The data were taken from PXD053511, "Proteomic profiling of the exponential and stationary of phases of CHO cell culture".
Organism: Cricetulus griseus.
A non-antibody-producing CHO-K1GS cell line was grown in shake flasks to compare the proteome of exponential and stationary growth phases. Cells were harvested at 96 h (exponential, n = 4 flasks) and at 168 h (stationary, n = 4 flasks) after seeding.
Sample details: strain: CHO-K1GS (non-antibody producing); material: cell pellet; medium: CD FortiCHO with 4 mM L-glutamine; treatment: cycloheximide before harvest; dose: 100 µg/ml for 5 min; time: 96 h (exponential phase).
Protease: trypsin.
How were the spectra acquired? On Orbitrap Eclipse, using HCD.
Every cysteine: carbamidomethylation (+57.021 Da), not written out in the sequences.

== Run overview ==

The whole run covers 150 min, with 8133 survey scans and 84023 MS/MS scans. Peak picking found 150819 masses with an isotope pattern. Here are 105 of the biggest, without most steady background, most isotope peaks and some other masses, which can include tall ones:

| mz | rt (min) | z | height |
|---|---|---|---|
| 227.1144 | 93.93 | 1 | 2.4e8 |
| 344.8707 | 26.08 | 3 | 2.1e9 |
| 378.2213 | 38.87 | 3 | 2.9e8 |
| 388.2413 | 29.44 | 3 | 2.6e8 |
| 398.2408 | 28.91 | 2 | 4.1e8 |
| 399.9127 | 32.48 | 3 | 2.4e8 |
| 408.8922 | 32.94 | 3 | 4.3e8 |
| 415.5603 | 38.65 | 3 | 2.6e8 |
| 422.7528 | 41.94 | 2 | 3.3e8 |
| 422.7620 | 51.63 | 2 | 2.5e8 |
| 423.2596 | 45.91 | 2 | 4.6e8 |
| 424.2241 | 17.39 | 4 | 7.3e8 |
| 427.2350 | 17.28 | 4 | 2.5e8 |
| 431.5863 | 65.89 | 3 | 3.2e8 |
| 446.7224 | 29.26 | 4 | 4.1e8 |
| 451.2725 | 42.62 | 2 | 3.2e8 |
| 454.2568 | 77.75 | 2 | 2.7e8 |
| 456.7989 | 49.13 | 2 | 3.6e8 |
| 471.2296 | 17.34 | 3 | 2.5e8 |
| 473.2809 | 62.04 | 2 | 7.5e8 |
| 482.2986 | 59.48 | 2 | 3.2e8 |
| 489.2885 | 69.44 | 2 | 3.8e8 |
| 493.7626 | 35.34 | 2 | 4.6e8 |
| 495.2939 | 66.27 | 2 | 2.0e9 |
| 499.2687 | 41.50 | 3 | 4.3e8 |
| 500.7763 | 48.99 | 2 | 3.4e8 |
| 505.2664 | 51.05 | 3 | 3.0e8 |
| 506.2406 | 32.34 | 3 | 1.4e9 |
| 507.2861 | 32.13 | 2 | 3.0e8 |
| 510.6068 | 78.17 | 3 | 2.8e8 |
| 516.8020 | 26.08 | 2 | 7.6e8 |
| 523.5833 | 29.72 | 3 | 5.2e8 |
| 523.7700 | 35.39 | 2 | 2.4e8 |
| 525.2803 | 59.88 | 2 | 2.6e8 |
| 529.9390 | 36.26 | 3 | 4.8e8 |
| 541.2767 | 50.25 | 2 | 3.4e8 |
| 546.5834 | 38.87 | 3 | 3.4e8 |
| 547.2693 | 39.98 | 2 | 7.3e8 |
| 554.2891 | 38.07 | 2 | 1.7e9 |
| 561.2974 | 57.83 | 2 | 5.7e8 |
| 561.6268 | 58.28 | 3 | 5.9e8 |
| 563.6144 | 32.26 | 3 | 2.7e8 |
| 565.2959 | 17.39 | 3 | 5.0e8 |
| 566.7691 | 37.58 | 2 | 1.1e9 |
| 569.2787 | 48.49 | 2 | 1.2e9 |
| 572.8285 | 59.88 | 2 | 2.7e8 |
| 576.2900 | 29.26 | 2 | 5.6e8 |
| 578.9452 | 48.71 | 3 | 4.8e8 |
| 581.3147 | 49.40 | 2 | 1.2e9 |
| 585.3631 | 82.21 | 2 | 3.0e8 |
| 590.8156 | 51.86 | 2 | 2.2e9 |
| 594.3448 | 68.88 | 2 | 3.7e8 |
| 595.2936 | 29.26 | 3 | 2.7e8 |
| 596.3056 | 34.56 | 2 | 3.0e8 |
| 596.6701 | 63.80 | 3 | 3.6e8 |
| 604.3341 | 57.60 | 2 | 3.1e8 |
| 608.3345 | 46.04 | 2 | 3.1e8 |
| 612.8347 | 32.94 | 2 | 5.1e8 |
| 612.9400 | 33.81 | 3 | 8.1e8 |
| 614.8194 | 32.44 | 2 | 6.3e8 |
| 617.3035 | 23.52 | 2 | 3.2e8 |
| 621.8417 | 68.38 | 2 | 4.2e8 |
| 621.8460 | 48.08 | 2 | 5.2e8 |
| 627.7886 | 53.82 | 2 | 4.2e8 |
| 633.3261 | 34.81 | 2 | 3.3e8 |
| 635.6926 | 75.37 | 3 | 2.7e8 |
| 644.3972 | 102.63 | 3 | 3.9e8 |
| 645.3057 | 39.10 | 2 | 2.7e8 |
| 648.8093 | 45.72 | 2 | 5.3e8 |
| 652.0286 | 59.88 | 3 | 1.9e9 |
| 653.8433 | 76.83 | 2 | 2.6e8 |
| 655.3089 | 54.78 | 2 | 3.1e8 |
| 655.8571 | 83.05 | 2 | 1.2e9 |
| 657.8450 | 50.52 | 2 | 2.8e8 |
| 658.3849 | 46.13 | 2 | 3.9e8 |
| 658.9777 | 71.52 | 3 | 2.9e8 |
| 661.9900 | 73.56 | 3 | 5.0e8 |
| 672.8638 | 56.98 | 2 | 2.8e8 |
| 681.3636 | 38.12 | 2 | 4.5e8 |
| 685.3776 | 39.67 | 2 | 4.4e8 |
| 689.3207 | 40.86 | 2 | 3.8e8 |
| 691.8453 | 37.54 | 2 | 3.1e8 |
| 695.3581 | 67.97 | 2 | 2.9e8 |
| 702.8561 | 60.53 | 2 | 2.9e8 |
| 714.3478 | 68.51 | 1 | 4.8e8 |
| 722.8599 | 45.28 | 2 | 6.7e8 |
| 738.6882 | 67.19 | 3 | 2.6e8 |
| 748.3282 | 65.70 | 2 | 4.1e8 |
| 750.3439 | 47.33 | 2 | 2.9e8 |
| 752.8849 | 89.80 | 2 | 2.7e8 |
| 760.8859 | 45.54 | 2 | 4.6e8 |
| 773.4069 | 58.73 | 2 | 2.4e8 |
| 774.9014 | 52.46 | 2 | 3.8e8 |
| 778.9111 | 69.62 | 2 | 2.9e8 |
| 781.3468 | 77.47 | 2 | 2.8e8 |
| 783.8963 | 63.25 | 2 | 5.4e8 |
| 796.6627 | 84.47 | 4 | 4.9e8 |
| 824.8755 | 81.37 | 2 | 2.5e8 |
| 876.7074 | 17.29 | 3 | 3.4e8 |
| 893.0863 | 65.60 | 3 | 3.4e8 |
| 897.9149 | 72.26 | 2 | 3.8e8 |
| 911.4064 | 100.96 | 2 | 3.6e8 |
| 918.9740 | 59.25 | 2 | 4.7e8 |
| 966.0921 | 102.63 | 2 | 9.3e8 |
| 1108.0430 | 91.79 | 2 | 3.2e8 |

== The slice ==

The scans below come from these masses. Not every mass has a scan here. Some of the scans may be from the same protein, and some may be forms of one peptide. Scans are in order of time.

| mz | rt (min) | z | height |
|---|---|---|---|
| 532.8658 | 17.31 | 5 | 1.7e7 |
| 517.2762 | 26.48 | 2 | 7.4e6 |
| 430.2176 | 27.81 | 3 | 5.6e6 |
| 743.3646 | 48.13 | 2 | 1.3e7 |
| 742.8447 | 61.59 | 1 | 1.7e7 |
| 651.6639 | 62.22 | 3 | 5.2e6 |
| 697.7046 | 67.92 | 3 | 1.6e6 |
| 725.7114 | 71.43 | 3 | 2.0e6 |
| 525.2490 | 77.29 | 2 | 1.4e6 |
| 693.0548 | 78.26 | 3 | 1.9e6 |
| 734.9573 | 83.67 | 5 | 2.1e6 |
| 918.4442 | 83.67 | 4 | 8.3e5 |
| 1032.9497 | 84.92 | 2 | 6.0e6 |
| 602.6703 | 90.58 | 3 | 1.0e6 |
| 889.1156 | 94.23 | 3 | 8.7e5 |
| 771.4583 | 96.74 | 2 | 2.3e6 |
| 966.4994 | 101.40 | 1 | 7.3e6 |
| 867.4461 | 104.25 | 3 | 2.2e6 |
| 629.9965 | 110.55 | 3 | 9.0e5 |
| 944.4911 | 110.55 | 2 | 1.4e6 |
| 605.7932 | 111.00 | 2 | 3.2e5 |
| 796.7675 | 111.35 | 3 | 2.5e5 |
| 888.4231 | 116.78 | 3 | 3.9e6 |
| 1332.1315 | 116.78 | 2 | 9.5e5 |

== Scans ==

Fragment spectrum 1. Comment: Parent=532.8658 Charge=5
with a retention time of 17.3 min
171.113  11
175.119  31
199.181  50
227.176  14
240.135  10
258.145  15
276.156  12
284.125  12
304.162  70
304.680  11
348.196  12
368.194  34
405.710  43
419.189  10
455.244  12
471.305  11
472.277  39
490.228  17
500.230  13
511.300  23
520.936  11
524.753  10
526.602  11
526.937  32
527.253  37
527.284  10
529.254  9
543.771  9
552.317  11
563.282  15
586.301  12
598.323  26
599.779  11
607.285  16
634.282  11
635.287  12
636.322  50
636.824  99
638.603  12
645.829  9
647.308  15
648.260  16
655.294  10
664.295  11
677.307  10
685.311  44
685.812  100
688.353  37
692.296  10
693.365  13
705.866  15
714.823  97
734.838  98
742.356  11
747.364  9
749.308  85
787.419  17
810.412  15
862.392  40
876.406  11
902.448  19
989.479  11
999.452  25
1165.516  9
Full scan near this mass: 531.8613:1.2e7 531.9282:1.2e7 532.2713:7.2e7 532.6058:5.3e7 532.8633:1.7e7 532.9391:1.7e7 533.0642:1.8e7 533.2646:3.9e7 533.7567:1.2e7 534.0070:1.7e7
Fragment matches: no assignments
Suggested sequence: none found

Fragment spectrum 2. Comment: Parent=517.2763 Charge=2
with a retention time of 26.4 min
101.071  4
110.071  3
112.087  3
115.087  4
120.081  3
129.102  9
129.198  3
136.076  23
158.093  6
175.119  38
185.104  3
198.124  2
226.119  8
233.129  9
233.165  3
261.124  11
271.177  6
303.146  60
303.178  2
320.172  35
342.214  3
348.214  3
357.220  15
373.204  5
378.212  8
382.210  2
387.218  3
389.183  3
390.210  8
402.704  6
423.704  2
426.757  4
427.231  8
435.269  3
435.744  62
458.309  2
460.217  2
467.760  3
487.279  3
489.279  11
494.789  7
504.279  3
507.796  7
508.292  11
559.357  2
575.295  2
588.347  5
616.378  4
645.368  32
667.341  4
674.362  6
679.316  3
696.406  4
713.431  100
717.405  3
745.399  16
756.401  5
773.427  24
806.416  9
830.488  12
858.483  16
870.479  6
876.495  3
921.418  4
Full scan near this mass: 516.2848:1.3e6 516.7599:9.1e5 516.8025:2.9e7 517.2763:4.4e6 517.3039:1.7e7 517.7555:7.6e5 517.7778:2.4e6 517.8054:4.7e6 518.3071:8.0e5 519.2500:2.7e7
Fragment matches: [(435.744, "y8(2+)"), (175.119, "y1"), (645.368, "y6"), (773.427, "y7"), (136.076, "immonium Y"), (489.279, "y4"), (261.124, "b2"), (233.129, "a2"), (427.231, "y8-17(2+)"), (390.210, "y3"), (378.212, "y7-18(2+)"), (158.093, "y1-17"), (870.479, "y8"), (756.401, "y7-17"), (588.347, "y5"), (101.071, "immonium Q"), (387.218, "y7(2+)"), (112.087, "immonium R-17"), (389.183, "b3"), (382.210, "int PQGV"), (303.178, "y2")]
Suggested sequence: YPQGVVSQR 0.99
Protein: Insulin-like growth factor 2 mRNA-binding protein 2 (Igf2bp2, A0A9J7FV91)
Probably co-isolated: YRPGTVALR, charge 2, m/z 516.80; its peaks: b2 320.172, y4 458.309, y5 559.357, b5 575.295, y6 616.378, b6 674.362, y7 713.431, b7 745.399, b8 858.483

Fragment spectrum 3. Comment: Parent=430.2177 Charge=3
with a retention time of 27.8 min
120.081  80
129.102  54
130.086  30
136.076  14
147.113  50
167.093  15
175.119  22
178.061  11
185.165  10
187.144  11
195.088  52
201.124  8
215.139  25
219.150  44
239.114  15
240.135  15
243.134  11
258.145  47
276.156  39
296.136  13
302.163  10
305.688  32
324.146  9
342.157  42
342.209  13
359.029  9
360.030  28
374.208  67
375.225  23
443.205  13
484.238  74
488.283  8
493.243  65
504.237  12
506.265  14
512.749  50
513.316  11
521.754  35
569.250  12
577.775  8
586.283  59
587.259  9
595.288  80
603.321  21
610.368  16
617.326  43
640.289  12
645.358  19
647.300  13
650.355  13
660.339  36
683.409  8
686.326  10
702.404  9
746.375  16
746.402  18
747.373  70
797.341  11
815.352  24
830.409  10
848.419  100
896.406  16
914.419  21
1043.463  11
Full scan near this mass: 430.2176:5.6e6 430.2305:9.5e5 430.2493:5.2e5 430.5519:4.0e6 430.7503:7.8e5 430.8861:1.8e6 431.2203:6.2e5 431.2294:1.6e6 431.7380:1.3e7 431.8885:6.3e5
Fragment matches: [(848.419, "y8"), (120.081, "immonium F"), (595.288, "y11(2+)"), (484.238, "y9-18(2+)"), (747.373, "y7"), (493.243, "y9(2+)"), (129.102, "y1-18"), (195.088, "int GH"), (512.749, "y10-18(2+)"), (147.113, "y1"), (258.145, "y2-18"), (219.150, "a2"), (342.157, "int FGH"), (276.156, "y2"), (660.339, "y6"), (521.754, "y10(2+)"), (130.086, "y1-17"), (375.225, "y3"), (603.321, "y5"), (914.419, "b9"), (896.406, "b9-18"), (167.093, "int GH-28"), (239.114, "int HT"), (506.265, "y4"), (443.205, "int FGHT"), (296.136, "int GHT"), (686.326, "b7"), (830.409, "y8-18"), (302.163, "y5(2+)")]
Suggested sequence: VFGHTSGPMVEK 0.99
Protein: FUN14 domain-containing protein 1 (Fundc1, A0A061HV22)

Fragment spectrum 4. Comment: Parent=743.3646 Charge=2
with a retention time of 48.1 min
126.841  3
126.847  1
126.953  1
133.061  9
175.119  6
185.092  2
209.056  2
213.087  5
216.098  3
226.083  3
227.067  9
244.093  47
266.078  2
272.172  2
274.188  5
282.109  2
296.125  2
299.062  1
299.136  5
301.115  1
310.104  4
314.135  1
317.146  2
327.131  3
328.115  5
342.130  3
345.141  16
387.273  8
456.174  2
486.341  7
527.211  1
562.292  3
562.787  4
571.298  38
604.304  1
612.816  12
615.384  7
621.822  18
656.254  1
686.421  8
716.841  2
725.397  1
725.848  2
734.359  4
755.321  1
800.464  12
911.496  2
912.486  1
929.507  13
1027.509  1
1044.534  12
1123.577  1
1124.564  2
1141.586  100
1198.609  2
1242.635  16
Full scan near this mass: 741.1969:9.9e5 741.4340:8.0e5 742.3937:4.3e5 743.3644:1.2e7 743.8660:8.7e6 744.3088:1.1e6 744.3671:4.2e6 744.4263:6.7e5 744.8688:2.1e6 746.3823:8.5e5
Fragment matches: [(1141.586, "y10"), (244.093, "b2"), (571.298, "y10(2+)"), (621.822, "y11(2+)"), (345.141, "b3"), (1242.635, "y11"), (929.507, "y8"), (1044.534, "y9"), (800.464, "y7"), (612.816, "y11-18(2+)"), (227.067, "b2-17"), (686.421, "y6"), (387.273, "y3"), (615.384, "y5"), (486.341, "y4"), (175.119, "y1"), (213.087, "int PD"), (328.115, "b3-17"), (274.188, "y2"), (734.359, "p-18(2+)"), (562.787, "y10-17(2+)"), (226.083, "b2-18"), (342.130, "int PDE"), (562.292, "y10-18(2+)"), (327.131, "b3-18"), (216.098, "a2"), (1124.564, "y10-17"), (456.174, "int PDEN"), (296.125, "int TPD-18"), (317.146, "a3"), (911.496, "y8-18"), (185.092, "int PD-28"), (527.211, "int PDENA"), (314.135, "int TPD"), (656.254, "int PDENAE"), (1123.577, "y10-18"), (1027.509, "y9-17"), (912.486, "y8-17")]
Suggested sequence: DQTPDENAEVIVR 0.99
Protein: Insulin-like growth factor 2 mRNA-binding protein 2 (Igf2bp2, A0A9J7FV91)

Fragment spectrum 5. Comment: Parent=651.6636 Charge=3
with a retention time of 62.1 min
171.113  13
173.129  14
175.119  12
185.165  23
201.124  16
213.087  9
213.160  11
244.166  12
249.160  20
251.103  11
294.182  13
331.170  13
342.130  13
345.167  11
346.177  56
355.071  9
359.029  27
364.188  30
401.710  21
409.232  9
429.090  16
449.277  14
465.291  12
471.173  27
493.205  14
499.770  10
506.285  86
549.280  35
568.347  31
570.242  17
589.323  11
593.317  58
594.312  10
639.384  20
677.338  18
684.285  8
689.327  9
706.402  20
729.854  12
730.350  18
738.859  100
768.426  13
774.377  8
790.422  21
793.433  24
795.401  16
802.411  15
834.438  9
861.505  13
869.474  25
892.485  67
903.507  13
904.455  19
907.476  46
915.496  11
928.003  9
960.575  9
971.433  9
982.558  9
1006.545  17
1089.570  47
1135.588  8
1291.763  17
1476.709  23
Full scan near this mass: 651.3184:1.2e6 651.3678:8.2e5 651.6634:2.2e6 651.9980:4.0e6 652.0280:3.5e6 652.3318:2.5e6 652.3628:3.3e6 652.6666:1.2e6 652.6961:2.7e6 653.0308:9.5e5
Fragment matches: [(738.859, "y13(2+)"), (506.285, "y4"), (593.317, "y5"), (346.177, "b3-18"), (907.476, "y8"), (364.188, "b3"), (471.173, "int PDEE"), (793.433, "y7"), (1476.709, "y13"), (706.402, "y6"), (730.350, "y13-17(2+)"), (1006.545, "y9"), (570.242, "int PDEEV"), (795.401, "y14(2+)"), (201.124, "b2"), (173.129, "a2"), (342.130, "int PDE"), (729.854, "y13-18(2+)"), (175.119, "y1"), (251.103, "int SY"), (409.232, "y3"), (213.087, "int PD"), (1135.588, "y10"), (684.285, "int PDEEVN")]
Suggested sequence: ISYIPDEEVNSLSPPHR 0.99
Protein: Insulin-like growth factor 2 mRNA-binding protein 2 (Igf2bp2, A0A9J7FV91)
Probably co-isolated: VAPEEHPVLLTEAPLNPK, charge 3, m/z 652.03; its peaks: b2 171.113, y2 244.166, y5 568.347, y6 639.384, y7 768.426, y8 869.474, y9 982.558, y12 1291.763

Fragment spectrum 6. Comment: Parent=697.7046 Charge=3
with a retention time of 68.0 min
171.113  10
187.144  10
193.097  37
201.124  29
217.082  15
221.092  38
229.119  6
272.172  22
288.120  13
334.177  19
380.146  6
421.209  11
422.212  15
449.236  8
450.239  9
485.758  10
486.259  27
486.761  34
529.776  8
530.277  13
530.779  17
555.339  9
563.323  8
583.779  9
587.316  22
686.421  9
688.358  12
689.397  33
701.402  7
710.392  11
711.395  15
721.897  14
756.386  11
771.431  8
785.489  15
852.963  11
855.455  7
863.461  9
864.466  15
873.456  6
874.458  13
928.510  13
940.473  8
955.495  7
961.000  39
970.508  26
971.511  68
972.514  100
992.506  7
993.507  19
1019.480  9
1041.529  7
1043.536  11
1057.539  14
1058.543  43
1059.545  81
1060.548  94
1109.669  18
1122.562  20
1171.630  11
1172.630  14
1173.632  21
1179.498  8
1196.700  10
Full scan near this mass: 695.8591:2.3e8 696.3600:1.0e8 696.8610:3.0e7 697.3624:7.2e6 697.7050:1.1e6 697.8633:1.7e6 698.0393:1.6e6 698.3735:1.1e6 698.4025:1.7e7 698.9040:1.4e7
Fragment matches: [(961.000, "y18(2+)"), (721.897, "y14(2+)"), (1172.630, "y11 M+1"), (928.510, "y9"), (852.963, "y16(2+)"), (1171.630, "y11"), (1043.536, "y10"), (171.113, "b2"), (771.431, "y15(2+)")]
Suggested sequence: AVSEYVSAIKDPSNLDVVGK 0.90
Protein: Constitutive coactivator of PPAR-gamma-like protein 2 isoform X2 (Fam120c, A0A8C2QIH9)
Probably co-isolated: QASPNIVIALAGNK, charge 2, m/z 698.40; its peaks: y7 686.421, y8 785.489, y11 1109.669, y12 1196.700

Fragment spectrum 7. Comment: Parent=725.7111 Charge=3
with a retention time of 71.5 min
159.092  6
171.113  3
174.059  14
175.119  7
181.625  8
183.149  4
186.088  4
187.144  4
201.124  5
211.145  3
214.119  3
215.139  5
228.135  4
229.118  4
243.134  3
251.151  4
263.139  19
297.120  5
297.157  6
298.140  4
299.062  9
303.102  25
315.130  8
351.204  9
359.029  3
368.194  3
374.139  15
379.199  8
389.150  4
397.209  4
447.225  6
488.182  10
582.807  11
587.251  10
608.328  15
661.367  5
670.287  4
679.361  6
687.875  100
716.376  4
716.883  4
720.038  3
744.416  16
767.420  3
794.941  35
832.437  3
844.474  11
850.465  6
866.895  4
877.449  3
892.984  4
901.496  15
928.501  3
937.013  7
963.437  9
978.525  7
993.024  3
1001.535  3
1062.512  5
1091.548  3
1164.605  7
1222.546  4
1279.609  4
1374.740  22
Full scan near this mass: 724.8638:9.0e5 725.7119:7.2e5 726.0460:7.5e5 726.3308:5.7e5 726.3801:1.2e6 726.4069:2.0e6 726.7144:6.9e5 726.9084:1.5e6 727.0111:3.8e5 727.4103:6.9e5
Fragment matches: [(687.875, "y12(2+)"), (794.941, "y14(2+)"), (303.102, "b2"), (1374.740, "y12"), (744.416, "y13(2+)"), (901.496, "y16(2+)"), (374.139, "b3"), (608.328, "y6"), (174.059, "b1"), (582.807, "y10(2+)"), (844.474, "y15(2+)"), (488.182, "b4"), (587.251, "b5"), (315.130, "int EAN"), (937.013, "y17(2+)"), (175.119, "y1"), (978.525, "y9"), (1164.605, "y10"), (679.361, "y12-17(2+)"), (850.465, "y8"), (159.092, "immonium W"), (215.139, "int TI"), (297.120, "int EAN-18"), (201.124, "int VT"), (670.287, "b6-18"), (183.149, "int IP-28"), (186.088, "int AN"), (187.144, "int TI-28"), (892.984, "y16-17(2+)"), (1001.535, "y18(2+)"), (928.501, "y17-17(2+)"), (211.145, "int IP"), (993.024, "y18-17(2+)"), (767.420, "int PIWQNK"), (720.038, "p-17(3+)"), (214.119, "int NV")]
Suggested sequence: [Acetyl]-MEANVTIPIWQNKPHGAAR 0.99
Protein: Mitochondrial fission regulator (Mtfr1l, G3I6A4)

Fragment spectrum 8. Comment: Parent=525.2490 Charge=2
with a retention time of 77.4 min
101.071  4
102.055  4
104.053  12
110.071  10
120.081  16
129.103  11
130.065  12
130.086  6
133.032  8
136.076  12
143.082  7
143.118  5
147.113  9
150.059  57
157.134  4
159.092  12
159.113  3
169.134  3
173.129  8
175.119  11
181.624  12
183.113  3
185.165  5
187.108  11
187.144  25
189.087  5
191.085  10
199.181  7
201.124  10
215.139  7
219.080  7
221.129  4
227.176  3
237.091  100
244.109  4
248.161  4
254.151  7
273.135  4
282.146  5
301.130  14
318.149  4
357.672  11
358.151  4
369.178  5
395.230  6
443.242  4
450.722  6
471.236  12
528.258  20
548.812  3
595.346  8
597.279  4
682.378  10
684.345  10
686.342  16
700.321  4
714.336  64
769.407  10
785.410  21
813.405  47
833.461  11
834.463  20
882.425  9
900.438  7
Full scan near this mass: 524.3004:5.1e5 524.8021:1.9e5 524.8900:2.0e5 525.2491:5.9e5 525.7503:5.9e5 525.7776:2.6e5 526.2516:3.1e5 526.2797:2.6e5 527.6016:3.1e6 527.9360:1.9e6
Fragment matches: [(237.091, "y2"), (714.336, "b6"), (150.059, "y1"), (813.405, "b7"), (785.410, "a7"), (528.258, "b5"), (686.342, "a6"), (301.130, "b2"), (104.053, "immonium M"), (136.076, "immonium Y"), (159.092, "immonium W"), (471.236, "b4"), (357.672, "b6(2+)"), (187.108, "int VS"), (110.071, "immonium H"), (882.425, "b8-18"), (900.438, "b8"), (219.080, "y2-18"), (450.722, "b8(2+)"), (273.135, "a2"), (244.109, "int GW"), (443.242, "a4"), (318.149, "y3-18"), (358.151, "b3"), (159.113, "int VS-28")]
Suggested sequence: HYGIGWVSM 0.99
Protein: Peptidyl-prolyl cis-trans isomerase (Ppic, A0A8C2QEK9)

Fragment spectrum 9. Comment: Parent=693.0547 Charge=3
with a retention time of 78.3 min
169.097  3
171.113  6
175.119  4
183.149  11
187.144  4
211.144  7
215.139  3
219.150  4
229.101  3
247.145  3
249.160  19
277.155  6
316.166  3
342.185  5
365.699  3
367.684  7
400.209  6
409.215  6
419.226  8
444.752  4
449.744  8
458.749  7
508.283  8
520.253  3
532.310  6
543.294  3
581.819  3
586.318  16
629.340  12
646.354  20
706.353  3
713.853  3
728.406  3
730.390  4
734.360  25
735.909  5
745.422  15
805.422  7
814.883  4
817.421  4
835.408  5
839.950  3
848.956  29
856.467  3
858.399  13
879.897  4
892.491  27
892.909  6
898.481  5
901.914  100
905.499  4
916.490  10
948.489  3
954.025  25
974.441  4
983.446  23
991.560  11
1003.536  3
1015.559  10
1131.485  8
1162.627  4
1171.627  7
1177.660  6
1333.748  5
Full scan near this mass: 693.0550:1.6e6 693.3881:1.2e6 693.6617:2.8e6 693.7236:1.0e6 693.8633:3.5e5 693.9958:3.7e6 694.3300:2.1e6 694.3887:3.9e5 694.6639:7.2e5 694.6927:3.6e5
Fragment matches: [(848.956, "y16(2+)"), (892.491, "y8"), (954.025, "y18(2+)"), (646.354, "y6"), (745.422, "y7"), (991.560, "y9"), (419.226, "y4"), (1177.660, "y11"), (171.113, "b2"), (532.310, "y5"), (735.909, "y14(2+)"), (1333.748, "y13"), (905.499, "y17(2+)"), (520.253, "int PEHGV"), (839.950, "y16-18(2+)")]
Suggested sequence: AVPLPEHGVSVVFVNLGNTK 0.99
Protein: Methylmalonyl-CoA epimerase, mitochondrial (Mcee, A0A9J7FMS7)
Probably co-isolated: TLPAFQVPYPPR, charge 2, m/z 693.38; its peaks: y1 175.119, b2 215.139, y5 629.340, y6 728.406, y7 856.467, y8 1003.536, y10 1171.627

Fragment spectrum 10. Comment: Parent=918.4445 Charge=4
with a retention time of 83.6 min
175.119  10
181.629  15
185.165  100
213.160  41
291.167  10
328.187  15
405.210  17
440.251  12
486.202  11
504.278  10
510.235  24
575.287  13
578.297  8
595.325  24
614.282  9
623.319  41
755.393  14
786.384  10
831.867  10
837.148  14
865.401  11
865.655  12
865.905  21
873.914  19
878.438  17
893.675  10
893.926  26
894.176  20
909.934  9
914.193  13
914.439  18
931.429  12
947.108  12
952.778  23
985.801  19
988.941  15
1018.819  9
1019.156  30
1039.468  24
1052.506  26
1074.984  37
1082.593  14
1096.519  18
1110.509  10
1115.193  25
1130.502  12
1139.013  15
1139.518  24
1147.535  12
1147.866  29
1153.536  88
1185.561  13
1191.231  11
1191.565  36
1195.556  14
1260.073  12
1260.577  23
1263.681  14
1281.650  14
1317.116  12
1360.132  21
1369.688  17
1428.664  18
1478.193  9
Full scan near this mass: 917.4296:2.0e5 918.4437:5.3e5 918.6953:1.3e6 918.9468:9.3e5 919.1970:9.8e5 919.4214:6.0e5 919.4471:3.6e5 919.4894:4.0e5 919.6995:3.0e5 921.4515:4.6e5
Fragment matches: [(185.165, "a2"), (1153.536, "y31(3+)"), (213.160, "b2"), (1074.984, "y19(2+)"), (1191.565, "y32(3+) M+1"), (893.926, "y32(4+) M+1"), (1052.506, "y28(3+)"), (1115.193, "y30(3+)"), (1039.468, "y18(2+)"), (1139.518, "y20(2+) M+1"), (952.778, "y25(3+)"), (1260.577, "y22(2+) M+1"), (865.905, "y15-17(2+) M+1"), (1360.132, "y24(2+)"), (894.176, "y32(4+) M+2"), (873.914, "y15(2+)"), (985.801, "y26(3+)"), (914.439, "p-17(4+) M+1"), (1428.664, "y25(2+)"), (405.210, "y4"), (878.438, "y8"), (328.187, "b3"), (1139.013, "y20(2+)"), (988.941, "y17(2+)"), (1281.650, "b12"), (1195.556, "y21(2+)"), (914.193, "p-17(4+)"), (1260.073, "y22(2+)"), (931.429, "y16(2+)"), (1130.502, "y20-17(2+)"), (1191.231, "y32(3+)"), (865.401, "y15-17(2+)"), (291.167, "y3"), (504.278, "y5"), (893.675, "y32(4+)"), (1478.193, "y26(2+)")]
Suggested sequence: VLDGMTVVHSIELQATDDHDRPFTDCTIVNSGK 0.98
Protein: Peptidyl-prolyl cis-trans isomerase (Ppic, A0A8C2QEK9)

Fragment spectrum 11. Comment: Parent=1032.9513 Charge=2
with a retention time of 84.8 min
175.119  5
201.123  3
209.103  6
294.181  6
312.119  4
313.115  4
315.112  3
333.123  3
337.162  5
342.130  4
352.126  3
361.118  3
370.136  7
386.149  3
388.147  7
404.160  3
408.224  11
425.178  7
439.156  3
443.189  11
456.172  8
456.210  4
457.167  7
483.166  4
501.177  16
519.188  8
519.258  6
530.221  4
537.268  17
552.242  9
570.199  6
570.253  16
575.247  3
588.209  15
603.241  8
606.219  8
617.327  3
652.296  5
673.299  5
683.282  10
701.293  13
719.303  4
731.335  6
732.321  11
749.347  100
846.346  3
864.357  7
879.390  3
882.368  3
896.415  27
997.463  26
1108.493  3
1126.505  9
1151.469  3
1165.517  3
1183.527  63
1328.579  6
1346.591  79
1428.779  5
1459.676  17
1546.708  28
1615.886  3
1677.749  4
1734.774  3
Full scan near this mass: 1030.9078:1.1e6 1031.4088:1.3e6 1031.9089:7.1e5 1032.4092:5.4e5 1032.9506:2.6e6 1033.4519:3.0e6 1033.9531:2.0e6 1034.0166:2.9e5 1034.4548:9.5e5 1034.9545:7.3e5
Fragment matches: [(749.347, "y6"), (1346.591, "y11"), (1183.527, "y10"), (1546.708, "y13"), (896.415, "y7"), (997.463, "y8"), (1459.676, "y12"), (537.268, "y4"), (501.177, "b6-18"), (588.209, "b7-18"), (701.293, "b8-18"), (408.224, "y3"), (732.321, "y6-17"), (1126.505, "y9"), (456.172, "int PDEN"), (519.188, "b6"), (606.219, "b7"), (603.241, "int PDENF"), (370.136, "b5-18"), (388.147, "b5"), (864.357, "b9-18"), (1328.579, "y11-18"), (294.181, "y2"), (731.335, "y6-18"), (519.258, "y4-18"), (652.296, "y5"), (719.303, "b8"), (1677.749, "y14"), (313.115, "b4-18"), (342.130, "int PDE"), (1165.517, "y10-18"), (1108.493, "y9-18"), (882.368, "b9"), (1151.469, "b12-18"), (879.390, "y7-17"), (201.123, "int SI"), (1734.774, "y15"), (333.123, "int GGMS")]
Suggested sequence: DGTGGMSIYGETFPDENFK 0.99
Protein: Peptidyl-prolyl cis-trans isomerase (Ppic, A0A8C2QEK9)

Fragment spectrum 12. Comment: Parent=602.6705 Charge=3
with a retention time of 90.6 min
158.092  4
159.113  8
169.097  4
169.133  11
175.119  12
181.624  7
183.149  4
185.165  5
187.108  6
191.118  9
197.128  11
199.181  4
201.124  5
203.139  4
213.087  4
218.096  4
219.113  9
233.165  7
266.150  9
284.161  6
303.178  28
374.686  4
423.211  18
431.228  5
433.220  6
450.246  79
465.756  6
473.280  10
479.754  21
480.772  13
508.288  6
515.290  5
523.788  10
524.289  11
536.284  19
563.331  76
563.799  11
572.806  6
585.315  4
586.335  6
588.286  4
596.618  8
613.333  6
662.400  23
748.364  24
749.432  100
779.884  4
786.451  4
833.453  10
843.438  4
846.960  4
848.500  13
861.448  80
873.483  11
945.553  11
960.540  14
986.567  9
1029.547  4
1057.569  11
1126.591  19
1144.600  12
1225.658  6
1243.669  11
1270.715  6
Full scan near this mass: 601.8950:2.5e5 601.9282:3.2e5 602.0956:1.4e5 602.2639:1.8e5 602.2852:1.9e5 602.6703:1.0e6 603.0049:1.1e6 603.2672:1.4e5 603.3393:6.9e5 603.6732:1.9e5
Fragment matches: [(749.432, "y7"), (861.448, "b8"), (450.246, "y4"), (563.331, "y5"), (303.178, "y3"), (748.364, "b7"), (662.400, "y6"), (479.754, "b9(2+)"), (1126.591, "b11-18"), (536.284, "b5"), (848.500, "y8"), (1144.600, "b11"), (175.119, "y1"), (563.799, "b11-18(2+)"), (945.553, "y9"), (197.128, "int PV"), (169.133, "int PV-28"), (1243.669, "b12"), (1057.569, "b10"), (833.453, "a8"), (473.280, "y9(2+)"), (266.150, "int PVS-18"), (159.113, "int VS-28"), (433.220, "y4-17"), (508.288, "a5"), (1225.658, "b12-18"), (187.108, "int VS"), (572.806, "b11(2+)"), (613.333, "b12-18(2+)"), (1270.715, "y12"), (284.161, "int PVS"), (431.228, "b8(2+)"), (846.960, "y16(2+)"), (213.087, "int PD"), (374.686, "b7(2+)"), (843.438, "b8-18"), (169.097, "int VS-18"), (158.092, "y1-17")]
Suggested sequence: IGDLHPDIPVSVIFGAR 0.99
Protein: 1-acylglycerol-3-phosphate O-acyltransferase ABHD5 (H671_4g12878, A0A061I386)

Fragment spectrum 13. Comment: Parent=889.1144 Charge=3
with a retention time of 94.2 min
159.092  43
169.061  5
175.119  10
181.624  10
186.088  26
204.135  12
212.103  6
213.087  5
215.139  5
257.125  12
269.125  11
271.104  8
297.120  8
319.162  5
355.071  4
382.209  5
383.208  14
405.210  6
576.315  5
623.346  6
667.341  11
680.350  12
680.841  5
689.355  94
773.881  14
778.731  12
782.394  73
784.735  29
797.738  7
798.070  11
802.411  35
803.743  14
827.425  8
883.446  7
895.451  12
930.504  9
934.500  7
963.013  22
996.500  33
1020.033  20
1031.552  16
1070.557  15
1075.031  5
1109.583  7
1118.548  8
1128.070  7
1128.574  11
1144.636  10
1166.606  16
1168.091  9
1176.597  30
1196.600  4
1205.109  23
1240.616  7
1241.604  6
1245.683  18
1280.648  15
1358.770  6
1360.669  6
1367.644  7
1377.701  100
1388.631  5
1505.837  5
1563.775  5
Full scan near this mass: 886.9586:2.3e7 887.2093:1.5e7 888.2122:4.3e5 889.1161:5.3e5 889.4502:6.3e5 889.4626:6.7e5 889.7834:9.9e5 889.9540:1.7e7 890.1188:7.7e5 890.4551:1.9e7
Fragment matches: [(159.092, "immonium W"), (802.411, "y7"), (1176.597, "y21(2+)"), (186.088, "b2"), (1205.109, "y22(2+)"), (963.013, "y17(2+)"), (1020.033, "y18(2+)"), (1245.683, "y11"), (1031.552, "y9"), (1070.557, "y19(2+)"), (803.743, "y22(3+)"), (257.125, "b3"), (204.135, "y2"), (1128.574, "y20(2+) M+1"), (1144.636, "y10"), (1168.091, "y21-17(2+)"), (930.504, "y8"), (297.120, "b4-17"), (827.425, "y23(3+)"), (934.500, "y16(2+)"), (1128.070, "y20(2+)"), (883.446, "p-17(3+)"), (1240.616, "y23(2+)"), (1358.770, "y12"), (623.346, "y11(2+)"), (1505.837, "y13"), (169.061, "b2-17"), (319.162, "y3"), (1196.600, "y22-17(2+)")]
Suggested sequence: ANAGPDTNGSQFFITLTKPSWLDGK 0.99
Protein: Peptidyl-prolyl cis-trans isomerase (Ppic, A0A8C2QEK9)

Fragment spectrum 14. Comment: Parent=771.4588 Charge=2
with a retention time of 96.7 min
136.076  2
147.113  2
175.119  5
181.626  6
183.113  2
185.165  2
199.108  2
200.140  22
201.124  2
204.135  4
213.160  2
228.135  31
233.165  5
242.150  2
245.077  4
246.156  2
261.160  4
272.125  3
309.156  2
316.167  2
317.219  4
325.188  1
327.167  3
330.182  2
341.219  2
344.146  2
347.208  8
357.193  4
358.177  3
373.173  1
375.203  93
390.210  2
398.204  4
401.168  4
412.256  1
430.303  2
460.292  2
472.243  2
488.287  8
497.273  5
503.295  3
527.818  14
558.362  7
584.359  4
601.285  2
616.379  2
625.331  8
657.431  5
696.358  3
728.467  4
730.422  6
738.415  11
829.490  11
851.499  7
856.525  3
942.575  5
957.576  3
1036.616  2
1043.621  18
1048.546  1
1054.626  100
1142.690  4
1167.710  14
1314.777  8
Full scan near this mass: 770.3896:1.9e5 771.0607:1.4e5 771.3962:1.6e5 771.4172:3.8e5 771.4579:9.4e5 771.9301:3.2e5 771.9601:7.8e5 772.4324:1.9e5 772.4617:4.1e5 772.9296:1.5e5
Fragment matches: [(1054.626, "y11"), (375.203, "b3"), (228.135, "b2"), (200.140, "a2"), (527.818, "y11(2+)"), (1167.710, "y12"), (488.287, "b4"), (1314.777, "y13"), (347.208, "a3"), (558.362, "y6"), (233.165, "int LF-28"), (497.273, "int PTQAV"), (657.431, "y7"), (204.135, "y2"), (728.467, "y8"), (357.193, "b3-18"), (317.219, "y3"), (398.204, "int PTQA"), (584.359, "y12(2+)"), (261.160, "int LF"), (856.525, "y9"), (358.177, "b3-17"), (957.576, "y10"), (327.167, "int PTQ"), (1036.616, "y11-18"), (430.303, "y4"), (242.150, "int GAI"), (460.292, "a4"), (309.156, "int PTQ-18"), (147.113, "y1"), (199.108, "int PT"), (341.219, "int VGAI")]
Suggested sequence: NLFIPTQAVGAIIGK 0.99
Protein: Insulin-like growth factor 2 mRNA-binding protein 2 (Igf2bp2, A0A9J7FV91)

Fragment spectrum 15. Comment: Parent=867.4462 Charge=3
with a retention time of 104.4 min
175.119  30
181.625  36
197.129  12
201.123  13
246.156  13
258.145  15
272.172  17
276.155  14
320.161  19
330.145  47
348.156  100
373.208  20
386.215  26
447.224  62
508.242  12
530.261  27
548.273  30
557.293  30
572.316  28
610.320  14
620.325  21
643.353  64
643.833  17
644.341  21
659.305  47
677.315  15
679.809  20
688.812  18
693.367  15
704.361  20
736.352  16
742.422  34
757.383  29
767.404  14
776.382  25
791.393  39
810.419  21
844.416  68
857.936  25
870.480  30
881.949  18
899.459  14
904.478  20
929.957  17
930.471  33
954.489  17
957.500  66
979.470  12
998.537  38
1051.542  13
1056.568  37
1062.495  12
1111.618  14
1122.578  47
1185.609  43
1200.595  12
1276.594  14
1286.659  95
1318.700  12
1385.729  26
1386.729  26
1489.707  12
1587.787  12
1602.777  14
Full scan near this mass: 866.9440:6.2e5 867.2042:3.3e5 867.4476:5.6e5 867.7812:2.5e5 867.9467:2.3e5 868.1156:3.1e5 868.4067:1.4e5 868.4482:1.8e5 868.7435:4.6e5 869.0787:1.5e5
Fragment matches: [(643.353, "y6"), (998.537, "y9"), (742.422, "y7"), (870.480, "y8"), (175.119, "y1"), (572.316, "y5"), (386.215, "y3"), (679.809, "b13-18(2+)"), (688.812, "b13(2+)"), (929.957, "b17(2+)"), (272.172, "y2"), (736.352, "b14-18(2+)"), (258.145, "a3"), (1111.618, "y10"), (1602.777, "b15"), (1489.707, "b14")]
Suggested sequence: DGLTQSDKDTLDSLLQQVASVNPR 0.90
Protein: RNA polymerase II elongation factor ELL isoform X2 (Ell, A0A061IQB6)
Probably co-isolated: KILDPNSGEPAPVLSSPPPTDLSTFLSFPSPEK, charge 4, m/z 866.95; its peaks: y2 276.155, y3 373.208, y5 557.293, y6 704.361, y7 791.393, y8 904.478, b9 954.489, b10 1051.542, b11 1122.578, b13 1318.700

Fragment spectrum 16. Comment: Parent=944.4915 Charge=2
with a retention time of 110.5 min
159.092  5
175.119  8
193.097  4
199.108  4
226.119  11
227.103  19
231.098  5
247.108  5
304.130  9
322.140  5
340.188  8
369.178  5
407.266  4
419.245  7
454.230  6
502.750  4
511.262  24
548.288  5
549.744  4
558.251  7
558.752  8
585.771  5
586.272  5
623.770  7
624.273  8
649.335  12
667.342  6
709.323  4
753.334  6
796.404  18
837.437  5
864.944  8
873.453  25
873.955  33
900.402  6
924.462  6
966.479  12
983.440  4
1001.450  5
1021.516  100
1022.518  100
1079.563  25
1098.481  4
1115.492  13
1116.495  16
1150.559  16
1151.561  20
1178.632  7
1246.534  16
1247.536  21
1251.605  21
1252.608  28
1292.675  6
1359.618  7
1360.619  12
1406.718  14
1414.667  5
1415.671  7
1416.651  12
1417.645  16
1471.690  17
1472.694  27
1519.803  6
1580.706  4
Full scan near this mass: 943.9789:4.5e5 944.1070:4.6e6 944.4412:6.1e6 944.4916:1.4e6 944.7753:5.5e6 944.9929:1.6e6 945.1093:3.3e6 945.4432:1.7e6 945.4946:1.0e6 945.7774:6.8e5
Fragment matches: [(873.955, "y15(2+) M+1"), (873.453, "y15(2+)"), (1079.563, "y9"), (1406.718, "y12"), (966.479, "y8"), (864.944, "y15-17(2+)"), (1178.632, "y10"), (1292.675, "y11"), (1519.803, "y13"), (837.437, "y7"), (369.178, "b4"), (407.266, "y3")]
Suggested sequence: AAPEINNVIEEATEFIK 0.99
Protein: FUN14 domain-containing protein 1 (Fundc1, A0A061HV22)
Probably co-isolated: LDWSHNFTNMLGYTEPQFTELMR, charge 3, m/z 944.11; its peaks: y1 175.119, y3 419.245, y4 548.288, y5 649.335, b6 753.334, y6 796.404, b7 900.402, y7 924.462, b8 1001.450, y8 1021.516, b9 1115.492, y9 1150.559, b10 1246.534, y10 1251.605, b11 1359.618, y11 1414.667, y12 1471.690

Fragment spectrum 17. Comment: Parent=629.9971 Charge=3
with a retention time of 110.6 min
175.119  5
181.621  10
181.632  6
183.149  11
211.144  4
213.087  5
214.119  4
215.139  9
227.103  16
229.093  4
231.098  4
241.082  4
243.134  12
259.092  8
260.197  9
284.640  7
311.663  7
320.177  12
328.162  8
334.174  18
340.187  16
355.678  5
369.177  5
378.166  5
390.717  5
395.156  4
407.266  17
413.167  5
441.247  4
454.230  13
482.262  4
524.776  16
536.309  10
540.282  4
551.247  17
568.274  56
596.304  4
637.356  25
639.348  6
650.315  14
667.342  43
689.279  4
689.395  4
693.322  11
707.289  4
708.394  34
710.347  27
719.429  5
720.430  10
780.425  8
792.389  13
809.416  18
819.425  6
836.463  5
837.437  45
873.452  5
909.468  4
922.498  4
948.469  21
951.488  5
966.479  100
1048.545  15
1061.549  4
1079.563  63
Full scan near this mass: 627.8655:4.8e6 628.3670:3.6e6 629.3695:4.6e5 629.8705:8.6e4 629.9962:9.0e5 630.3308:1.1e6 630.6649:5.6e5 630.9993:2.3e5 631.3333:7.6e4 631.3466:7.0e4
Same neutral mass as scan 16, in a different charge state and at about the same time. Shared peaks include that scan's b4, y3, y7, y8, y9 and y15(2+).
Fragment matches: [(966.479, "y8"), (1079.563, "y9"), (568.274, "int PEINN"), (837.437, "y7"), (667.342, "int PEINNV"), (708.394, "y6"), (710.347, "b7"), (637.356, "y5"), (948.469, "y8-18"), (809.416, "b8"), (407.266, "y3"), (340.187, "int PEI"), (227.103, "int PE"), (792.389, "b8-17"), (454.230, "int PEIN"), (243.134, "int EI"), (693.322, "b7-17"), (536.309, "y4"), (260.197, "y2"), (215.139, "int EI-28"), (328.162, "int NNV"), (259.092, "int EE"), (819.425, "y7-18"), (213.087, "int TE-18"), (873.452, "y15(2+)"), (378.166, "int TEF"), (369.177, "b4"), (540.282, "y9(2+)"), (214.119, "int NV"), (229.093, "int NN"), (482.262, "b5"), (441.247, "int INNV"), (596.304, "b6"), (241.082, "int EE-18"), (922.498, "b9"), (231.098, "int TE"), (1061.549, "y9-18")]
Suggested sequence: AAPEINNVIEEATEFIK 0.99
Protein: FUN14 domain-containing protein 1 (Fundc1, A0A061HV22)

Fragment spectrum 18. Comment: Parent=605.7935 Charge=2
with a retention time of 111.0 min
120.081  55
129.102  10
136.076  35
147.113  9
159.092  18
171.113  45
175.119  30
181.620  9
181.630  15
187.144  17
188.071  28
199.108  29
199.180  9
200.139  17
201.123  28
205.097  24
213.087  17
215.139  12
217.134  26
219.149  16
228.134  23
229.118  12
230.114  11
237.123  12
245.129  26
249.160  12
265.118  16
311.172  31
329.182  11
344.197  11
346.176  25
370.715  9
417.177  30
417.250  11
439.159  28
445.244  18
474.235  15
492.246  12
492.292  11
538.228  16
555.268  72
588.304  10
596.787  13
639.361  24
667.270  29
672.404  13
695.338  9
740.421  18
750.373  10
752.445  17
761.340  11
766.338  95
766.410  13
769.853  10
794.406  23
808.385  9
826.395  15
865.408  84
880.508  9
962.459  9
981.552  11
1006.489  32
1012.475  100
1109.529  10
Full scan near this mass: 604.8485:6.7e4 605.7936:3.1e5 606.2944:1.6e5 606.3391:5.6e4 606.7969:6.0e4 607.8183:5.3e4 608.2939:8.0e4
Fragment matches: [(1012.475, "y8"), (766.338, "y6"), (865.408, "y7"), (120.081, "immonium F"), (171.113, "a2"), (1006.489, "b9"), (667.270, "y5"), (199.108, "b2"), (201.123, "int VE-28"), (439.159, "y3"), (245.129, "int PF"), (217.134, "int PF-28"), (346.176, "b3"), (205.097, "y1"), (159.092, "immonium W"), (445.244, "b4"), (538.228, "y4"), (596.787, "p-18(2+)"), (229.118, "int VE"), (344.197, "int PFV"), (417.250, "a4"), (1109.529, "y9")]
Suggested sequence: TPFVVEVPDW and a sodium ion in place of a proton (+21.982 Da), position not fixed by the fragments 0.90
Protein: Peptidyl-prolyl cis-trans isomerase (Ppic, A0A8C2QEK9)

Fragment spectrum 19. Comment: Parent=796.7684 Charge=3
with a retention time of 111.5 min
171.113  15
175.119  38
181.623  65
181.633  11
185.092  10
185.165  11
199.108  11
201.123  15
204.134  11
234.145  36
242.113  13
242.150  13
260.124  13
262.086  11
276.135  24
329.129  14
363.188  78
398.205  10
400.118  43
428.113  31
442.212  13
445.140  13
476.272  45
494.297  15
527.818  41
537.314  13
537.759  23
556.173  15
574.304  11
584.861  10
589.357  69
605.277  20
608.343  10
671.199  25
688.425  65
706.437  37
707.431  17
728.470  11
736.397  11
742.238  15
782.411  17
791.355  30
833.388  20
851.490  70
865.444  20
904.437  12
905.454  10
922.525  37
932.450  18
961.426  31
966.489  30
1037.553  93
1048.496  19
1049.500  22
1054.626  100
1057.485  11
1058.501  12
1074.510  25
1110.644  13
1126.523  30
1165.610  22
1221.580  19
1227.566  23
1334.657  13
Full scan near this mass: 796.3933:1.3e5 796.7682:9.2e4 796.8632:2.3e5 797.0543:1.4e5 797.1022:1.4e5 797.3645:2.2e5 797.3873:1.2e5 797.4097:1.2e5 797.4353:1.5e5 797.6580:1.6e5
Compared with scan 14, this peptide measures about 846.38 Da heavier. Recurring here: that scan's y2, y8, y11 and y11(2+). Moved by the same mass: that scan's b2 to 1074.510 (b9 here), b3 to 1221.580 (b10 here), b4 to 1334.657 (b11 here).
Fragment matches: [(1054.626, "y11"), (527.818, "y11(2+)"), (961.426, "b8"), (1074.510, "b9"), (1221.580, "b10"), (1334.657, "b11"), (728.470, "y8"), (1057.485, "b9-17"), (204.134, "y2")]
Suggested sequence: YPEQETVNLFIPTQAVGAIIGK 0.90
Protein: Insulin-like growth factor 2 mRNA-binding protein 2 (Igf2bp2, A0A9J7FV91)

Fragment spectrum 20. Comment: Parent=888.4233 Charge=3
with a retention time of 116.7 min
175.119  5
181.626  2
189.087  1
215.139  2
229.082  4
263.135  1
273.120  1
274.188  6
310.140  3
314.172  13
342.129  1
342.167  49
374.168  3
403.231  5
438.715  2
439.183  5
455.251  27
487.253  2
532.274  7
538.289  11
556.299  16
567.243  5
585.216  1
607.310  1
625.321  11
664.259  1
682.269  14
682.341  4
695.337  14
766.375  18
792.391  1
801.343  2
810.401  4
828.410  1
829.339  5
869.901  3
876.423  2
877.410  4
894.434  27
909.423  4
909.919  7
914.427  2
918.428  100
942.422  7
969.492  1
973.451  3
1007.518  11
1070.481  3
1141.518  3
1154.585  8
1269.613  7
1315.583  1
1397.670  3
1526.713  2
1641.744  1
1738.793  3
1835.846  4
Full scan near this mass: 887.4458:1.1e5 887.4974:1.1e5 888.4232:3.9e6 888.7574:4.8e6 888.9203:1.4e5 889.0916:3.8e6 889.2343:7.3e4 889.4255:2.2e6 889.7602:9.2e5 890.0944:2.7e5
Fragment matches: [(918.428, "y15(2+)"), (342.167, "b3"), (894.434, "y7"), (455.251, "b4"), (766.375, "y6"), (556.299, "b5"), (695.337, "y5"), (682.269, "int PPDEQD"), (314.172, "a3"), (1007.518, "y8"), (625.321, "b6-18"), (538.289, "b5-18"), (1154.585, "y9"), (909.919, "y15-17(2+)"), (1269.613, "y10"), (532.274, "y4"), (274.188, "y2"), (175.119, "y1"), (567.243, "int PPDEQ"), (403.231, "y3"), (439.183, "int PPDE"), (810.401, "b8-18"), (682.341, "b7-18"), (877.410, "y7-17"), (909.423, "y15-18(2+)"), (1835.846, "y15"), (229.082, "b2"), (1397.670, "y11"), (869.901, "y14(2+)"), (1738.793, "y14"), (973.451, "y16-18(2+)"), (374.168, "int TSGQ"), (310.140, "int PPD"), (438.715, "y7-18(2+)"), (876.423, "y7-18"), (215.139, "int LT"), (1526.713, "y12"), (1641.744, "y13"), (189.087, "int TS"), (342.129, "int PDE"), (273.120, "int SGQ"), (828.410, "b8"), (585.216, "int PDEQD")]
Suggested sequence: [Acetyl]-ADLLTSGQPPDEQDFIQAYEEVR 0.99
Protein: Plectin (LOC113834516, A0A9J7FKK2)

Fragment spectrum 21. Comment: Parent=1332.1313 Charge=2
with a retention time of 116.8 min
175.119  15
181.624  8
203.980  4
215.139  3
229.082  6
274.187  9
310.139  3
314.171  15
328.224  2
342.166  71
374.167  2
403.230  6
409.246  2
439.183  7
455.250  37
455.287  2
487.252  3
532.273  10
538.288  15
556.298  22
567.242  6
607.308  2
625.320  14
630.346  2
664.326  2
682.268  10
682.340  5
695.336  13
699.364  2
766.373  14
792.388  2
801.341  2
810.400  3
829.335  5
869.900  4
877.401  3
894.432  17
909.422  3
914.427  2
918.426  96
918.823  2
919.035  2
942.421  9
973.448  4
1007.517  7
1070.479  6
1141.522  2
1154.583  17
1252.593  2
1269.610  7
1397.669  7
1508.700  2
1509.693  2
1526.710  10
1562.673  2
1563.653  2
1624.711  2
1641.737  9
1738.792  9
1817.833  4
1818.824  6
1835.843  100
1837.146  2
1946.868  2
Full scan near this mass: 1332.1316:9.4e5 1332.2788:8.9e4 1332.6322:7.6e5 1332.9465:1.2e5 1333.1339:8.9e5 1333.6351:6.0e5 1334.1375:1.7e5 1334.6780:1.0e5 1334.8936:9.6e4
The same neutral mass as scan 20, at another charge and at about the same time. Recurring here: that scan's y10, y11, y12, y13, y14, y14(2+), y15 and y15(2+).
Fragment matches: [(1835.843, "y15"), (918.426, "y15(2+)"), (342.166, "b3"), (455.250, "b4"), (556.298, "b5"), (894.432, "y7"), (1154.583, "y9"), (314.171, "a3"), (538.288, "b5-18"), (175.119, "y1"), (766.373, "y6"), (625.320, "b6-18"), (695.336, "y5"), (1526.710, "y12"), (532.273, "y4"), (682.268, "int PPDEQD"), (1738.792, "y14"), (1641.737, "y13"), (274.187, "y2"), (1007.517, "y8"), (1397.669, "y11"), (439.183, "int PPDE"), (1269.610, "y10"), (403.230, "y3"), (1818.824, "y15-17"), (567.242, "int PPDEQ"), (229.082, "b2"), (682.340, "b7-18"), (973.448, "y16-18(2+)"), (869.900, "y14(2+)"), (1817.833, "y15-18"), (877.401, "y7-17"), (909.422, "y15-18(2+)"), (310.139, "int PPD"), (215.139, "int LT"), (810.400, "b8-18"), (1509.693, "y12-18 M+1"), (328.224, "int LLT"), (1508.700, "y12-18"), (1624.711, "y13-17"), (1946.868, "y16-17"), (374.167, "int TSGQ"), (1252.593, "y10-17")]
Suggested sequence: [Acetyl]-ADLLTSGQPPDEQDFIQAYEEVR 0.99
Protein: Plectin (LOC113834516, A0A9J7FKK2)

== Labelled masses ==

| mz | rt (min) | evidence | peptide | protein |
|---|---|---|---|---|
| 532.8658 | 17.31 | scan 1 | unknown | - |
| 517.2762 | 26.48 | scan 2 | YPQGVVSQR | Igf2bp2 |
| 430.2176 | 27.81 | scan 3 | VFGHTSGPMVEK | Fundc1 |
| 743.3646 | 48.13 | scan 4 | DQTPDENAEVIVR | Igf2bp2 |
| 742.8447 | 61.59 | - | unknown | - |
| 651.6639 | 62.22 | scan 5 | ISYIPDEEVNSLSPPHR | Igf2bp2 |
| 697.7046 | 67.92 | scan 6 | AVSEYVSAIKDPSNLDVVGK | Fam120c |
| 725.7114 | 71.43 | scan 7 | [Acetyl]-MEANVTIPIWQNKPHGAAR | Mtfr1l |
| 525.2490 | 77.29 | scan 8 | HYGIGWVSM | Ppic |
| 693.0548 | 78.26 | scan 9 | AVPLPEHGVSVVFVNLGNTK | Mcee |
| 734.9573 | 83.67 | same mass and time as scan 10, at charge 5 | VLDGMTVVHSIELQATDDHDRPFTDCTIVNSGK | Ppic |
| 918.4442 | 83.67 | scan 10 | VLDGMTVVHSIELQATDDHDRPFTDCTIVNSGK | Ppic |
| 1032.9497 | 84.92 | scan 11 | DGTGGMSIYGETFPDENFK | Ppic |
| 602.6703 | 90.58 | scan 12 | IGDLHPDIPVSVIFGAR | 1-acylglycerol-3-phosphate O-acyltransferase ABHD5 (A0A061I386) |
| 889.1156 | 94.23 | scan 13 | ANAGPDTNGSQFFITLTKPSWLDGK | Ppic |
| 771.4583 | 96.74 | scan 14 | NLFIPTQAVGAIIGK | Igf2bp2 |
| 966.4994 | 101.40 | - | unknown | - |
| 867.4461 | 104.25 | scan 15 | DGLTQSDKDTLDSLLQQVASVNPR | Ell |
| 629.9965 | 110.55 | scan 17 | AAPEINNVIEEATEFIK | Fundc1 |
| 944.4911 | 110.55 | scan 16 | AAPEINNVIEEATEFIK | Fundc1 |
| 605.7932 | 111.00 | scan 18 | TPFVVEVPDW and a sodium ion in place of a proton (+21.982 Da), position not fixed by the fragments | Ppic |
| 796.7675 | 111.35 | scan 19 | YPEQETVNLFIPTQAVGAIIGK | Igf2bp2 |
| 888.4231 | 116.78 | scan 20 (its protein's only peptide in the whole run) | [Acetyl]-ADLLTSGQPPDEQDFIQAYEEVR | Plectin (A0A9J7FKK2) (rests on one peptide) |
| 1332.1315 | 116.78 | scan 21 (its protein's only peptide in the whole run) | [Acetyl]-ADLLTSGQPPDEQDFIQAYEEVR | Plectin (A0A9J7FKK2) (rests on one peptide) |

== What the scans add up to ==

- Scans 2, 4, 5, 14 and 19: 5 peptides of Insulin-like growth factor 2 mRNA-binding protein 2 (Igf2bp2, A0A9J7FV91). These scans cover residues 152-168, 445-466, 569-581 and 610-618 of its 620 residues.
- Scans 3, 16 and 17: 2 peptides of FUN14 domain-containing protein 1 (Fundc1, A0A061HV22). These scans cover residues 36-47 and 120-136 of its 155 residues.
- Scans 8, 10, 11, 13 and 18: 5 peptides of Peptidyl-prolyl cis-trans isomerase (Ppic, A0A8C2QEK9). These scans cover residues 105-123, 126-159, 166-198 and 203-212 of its 212 residues.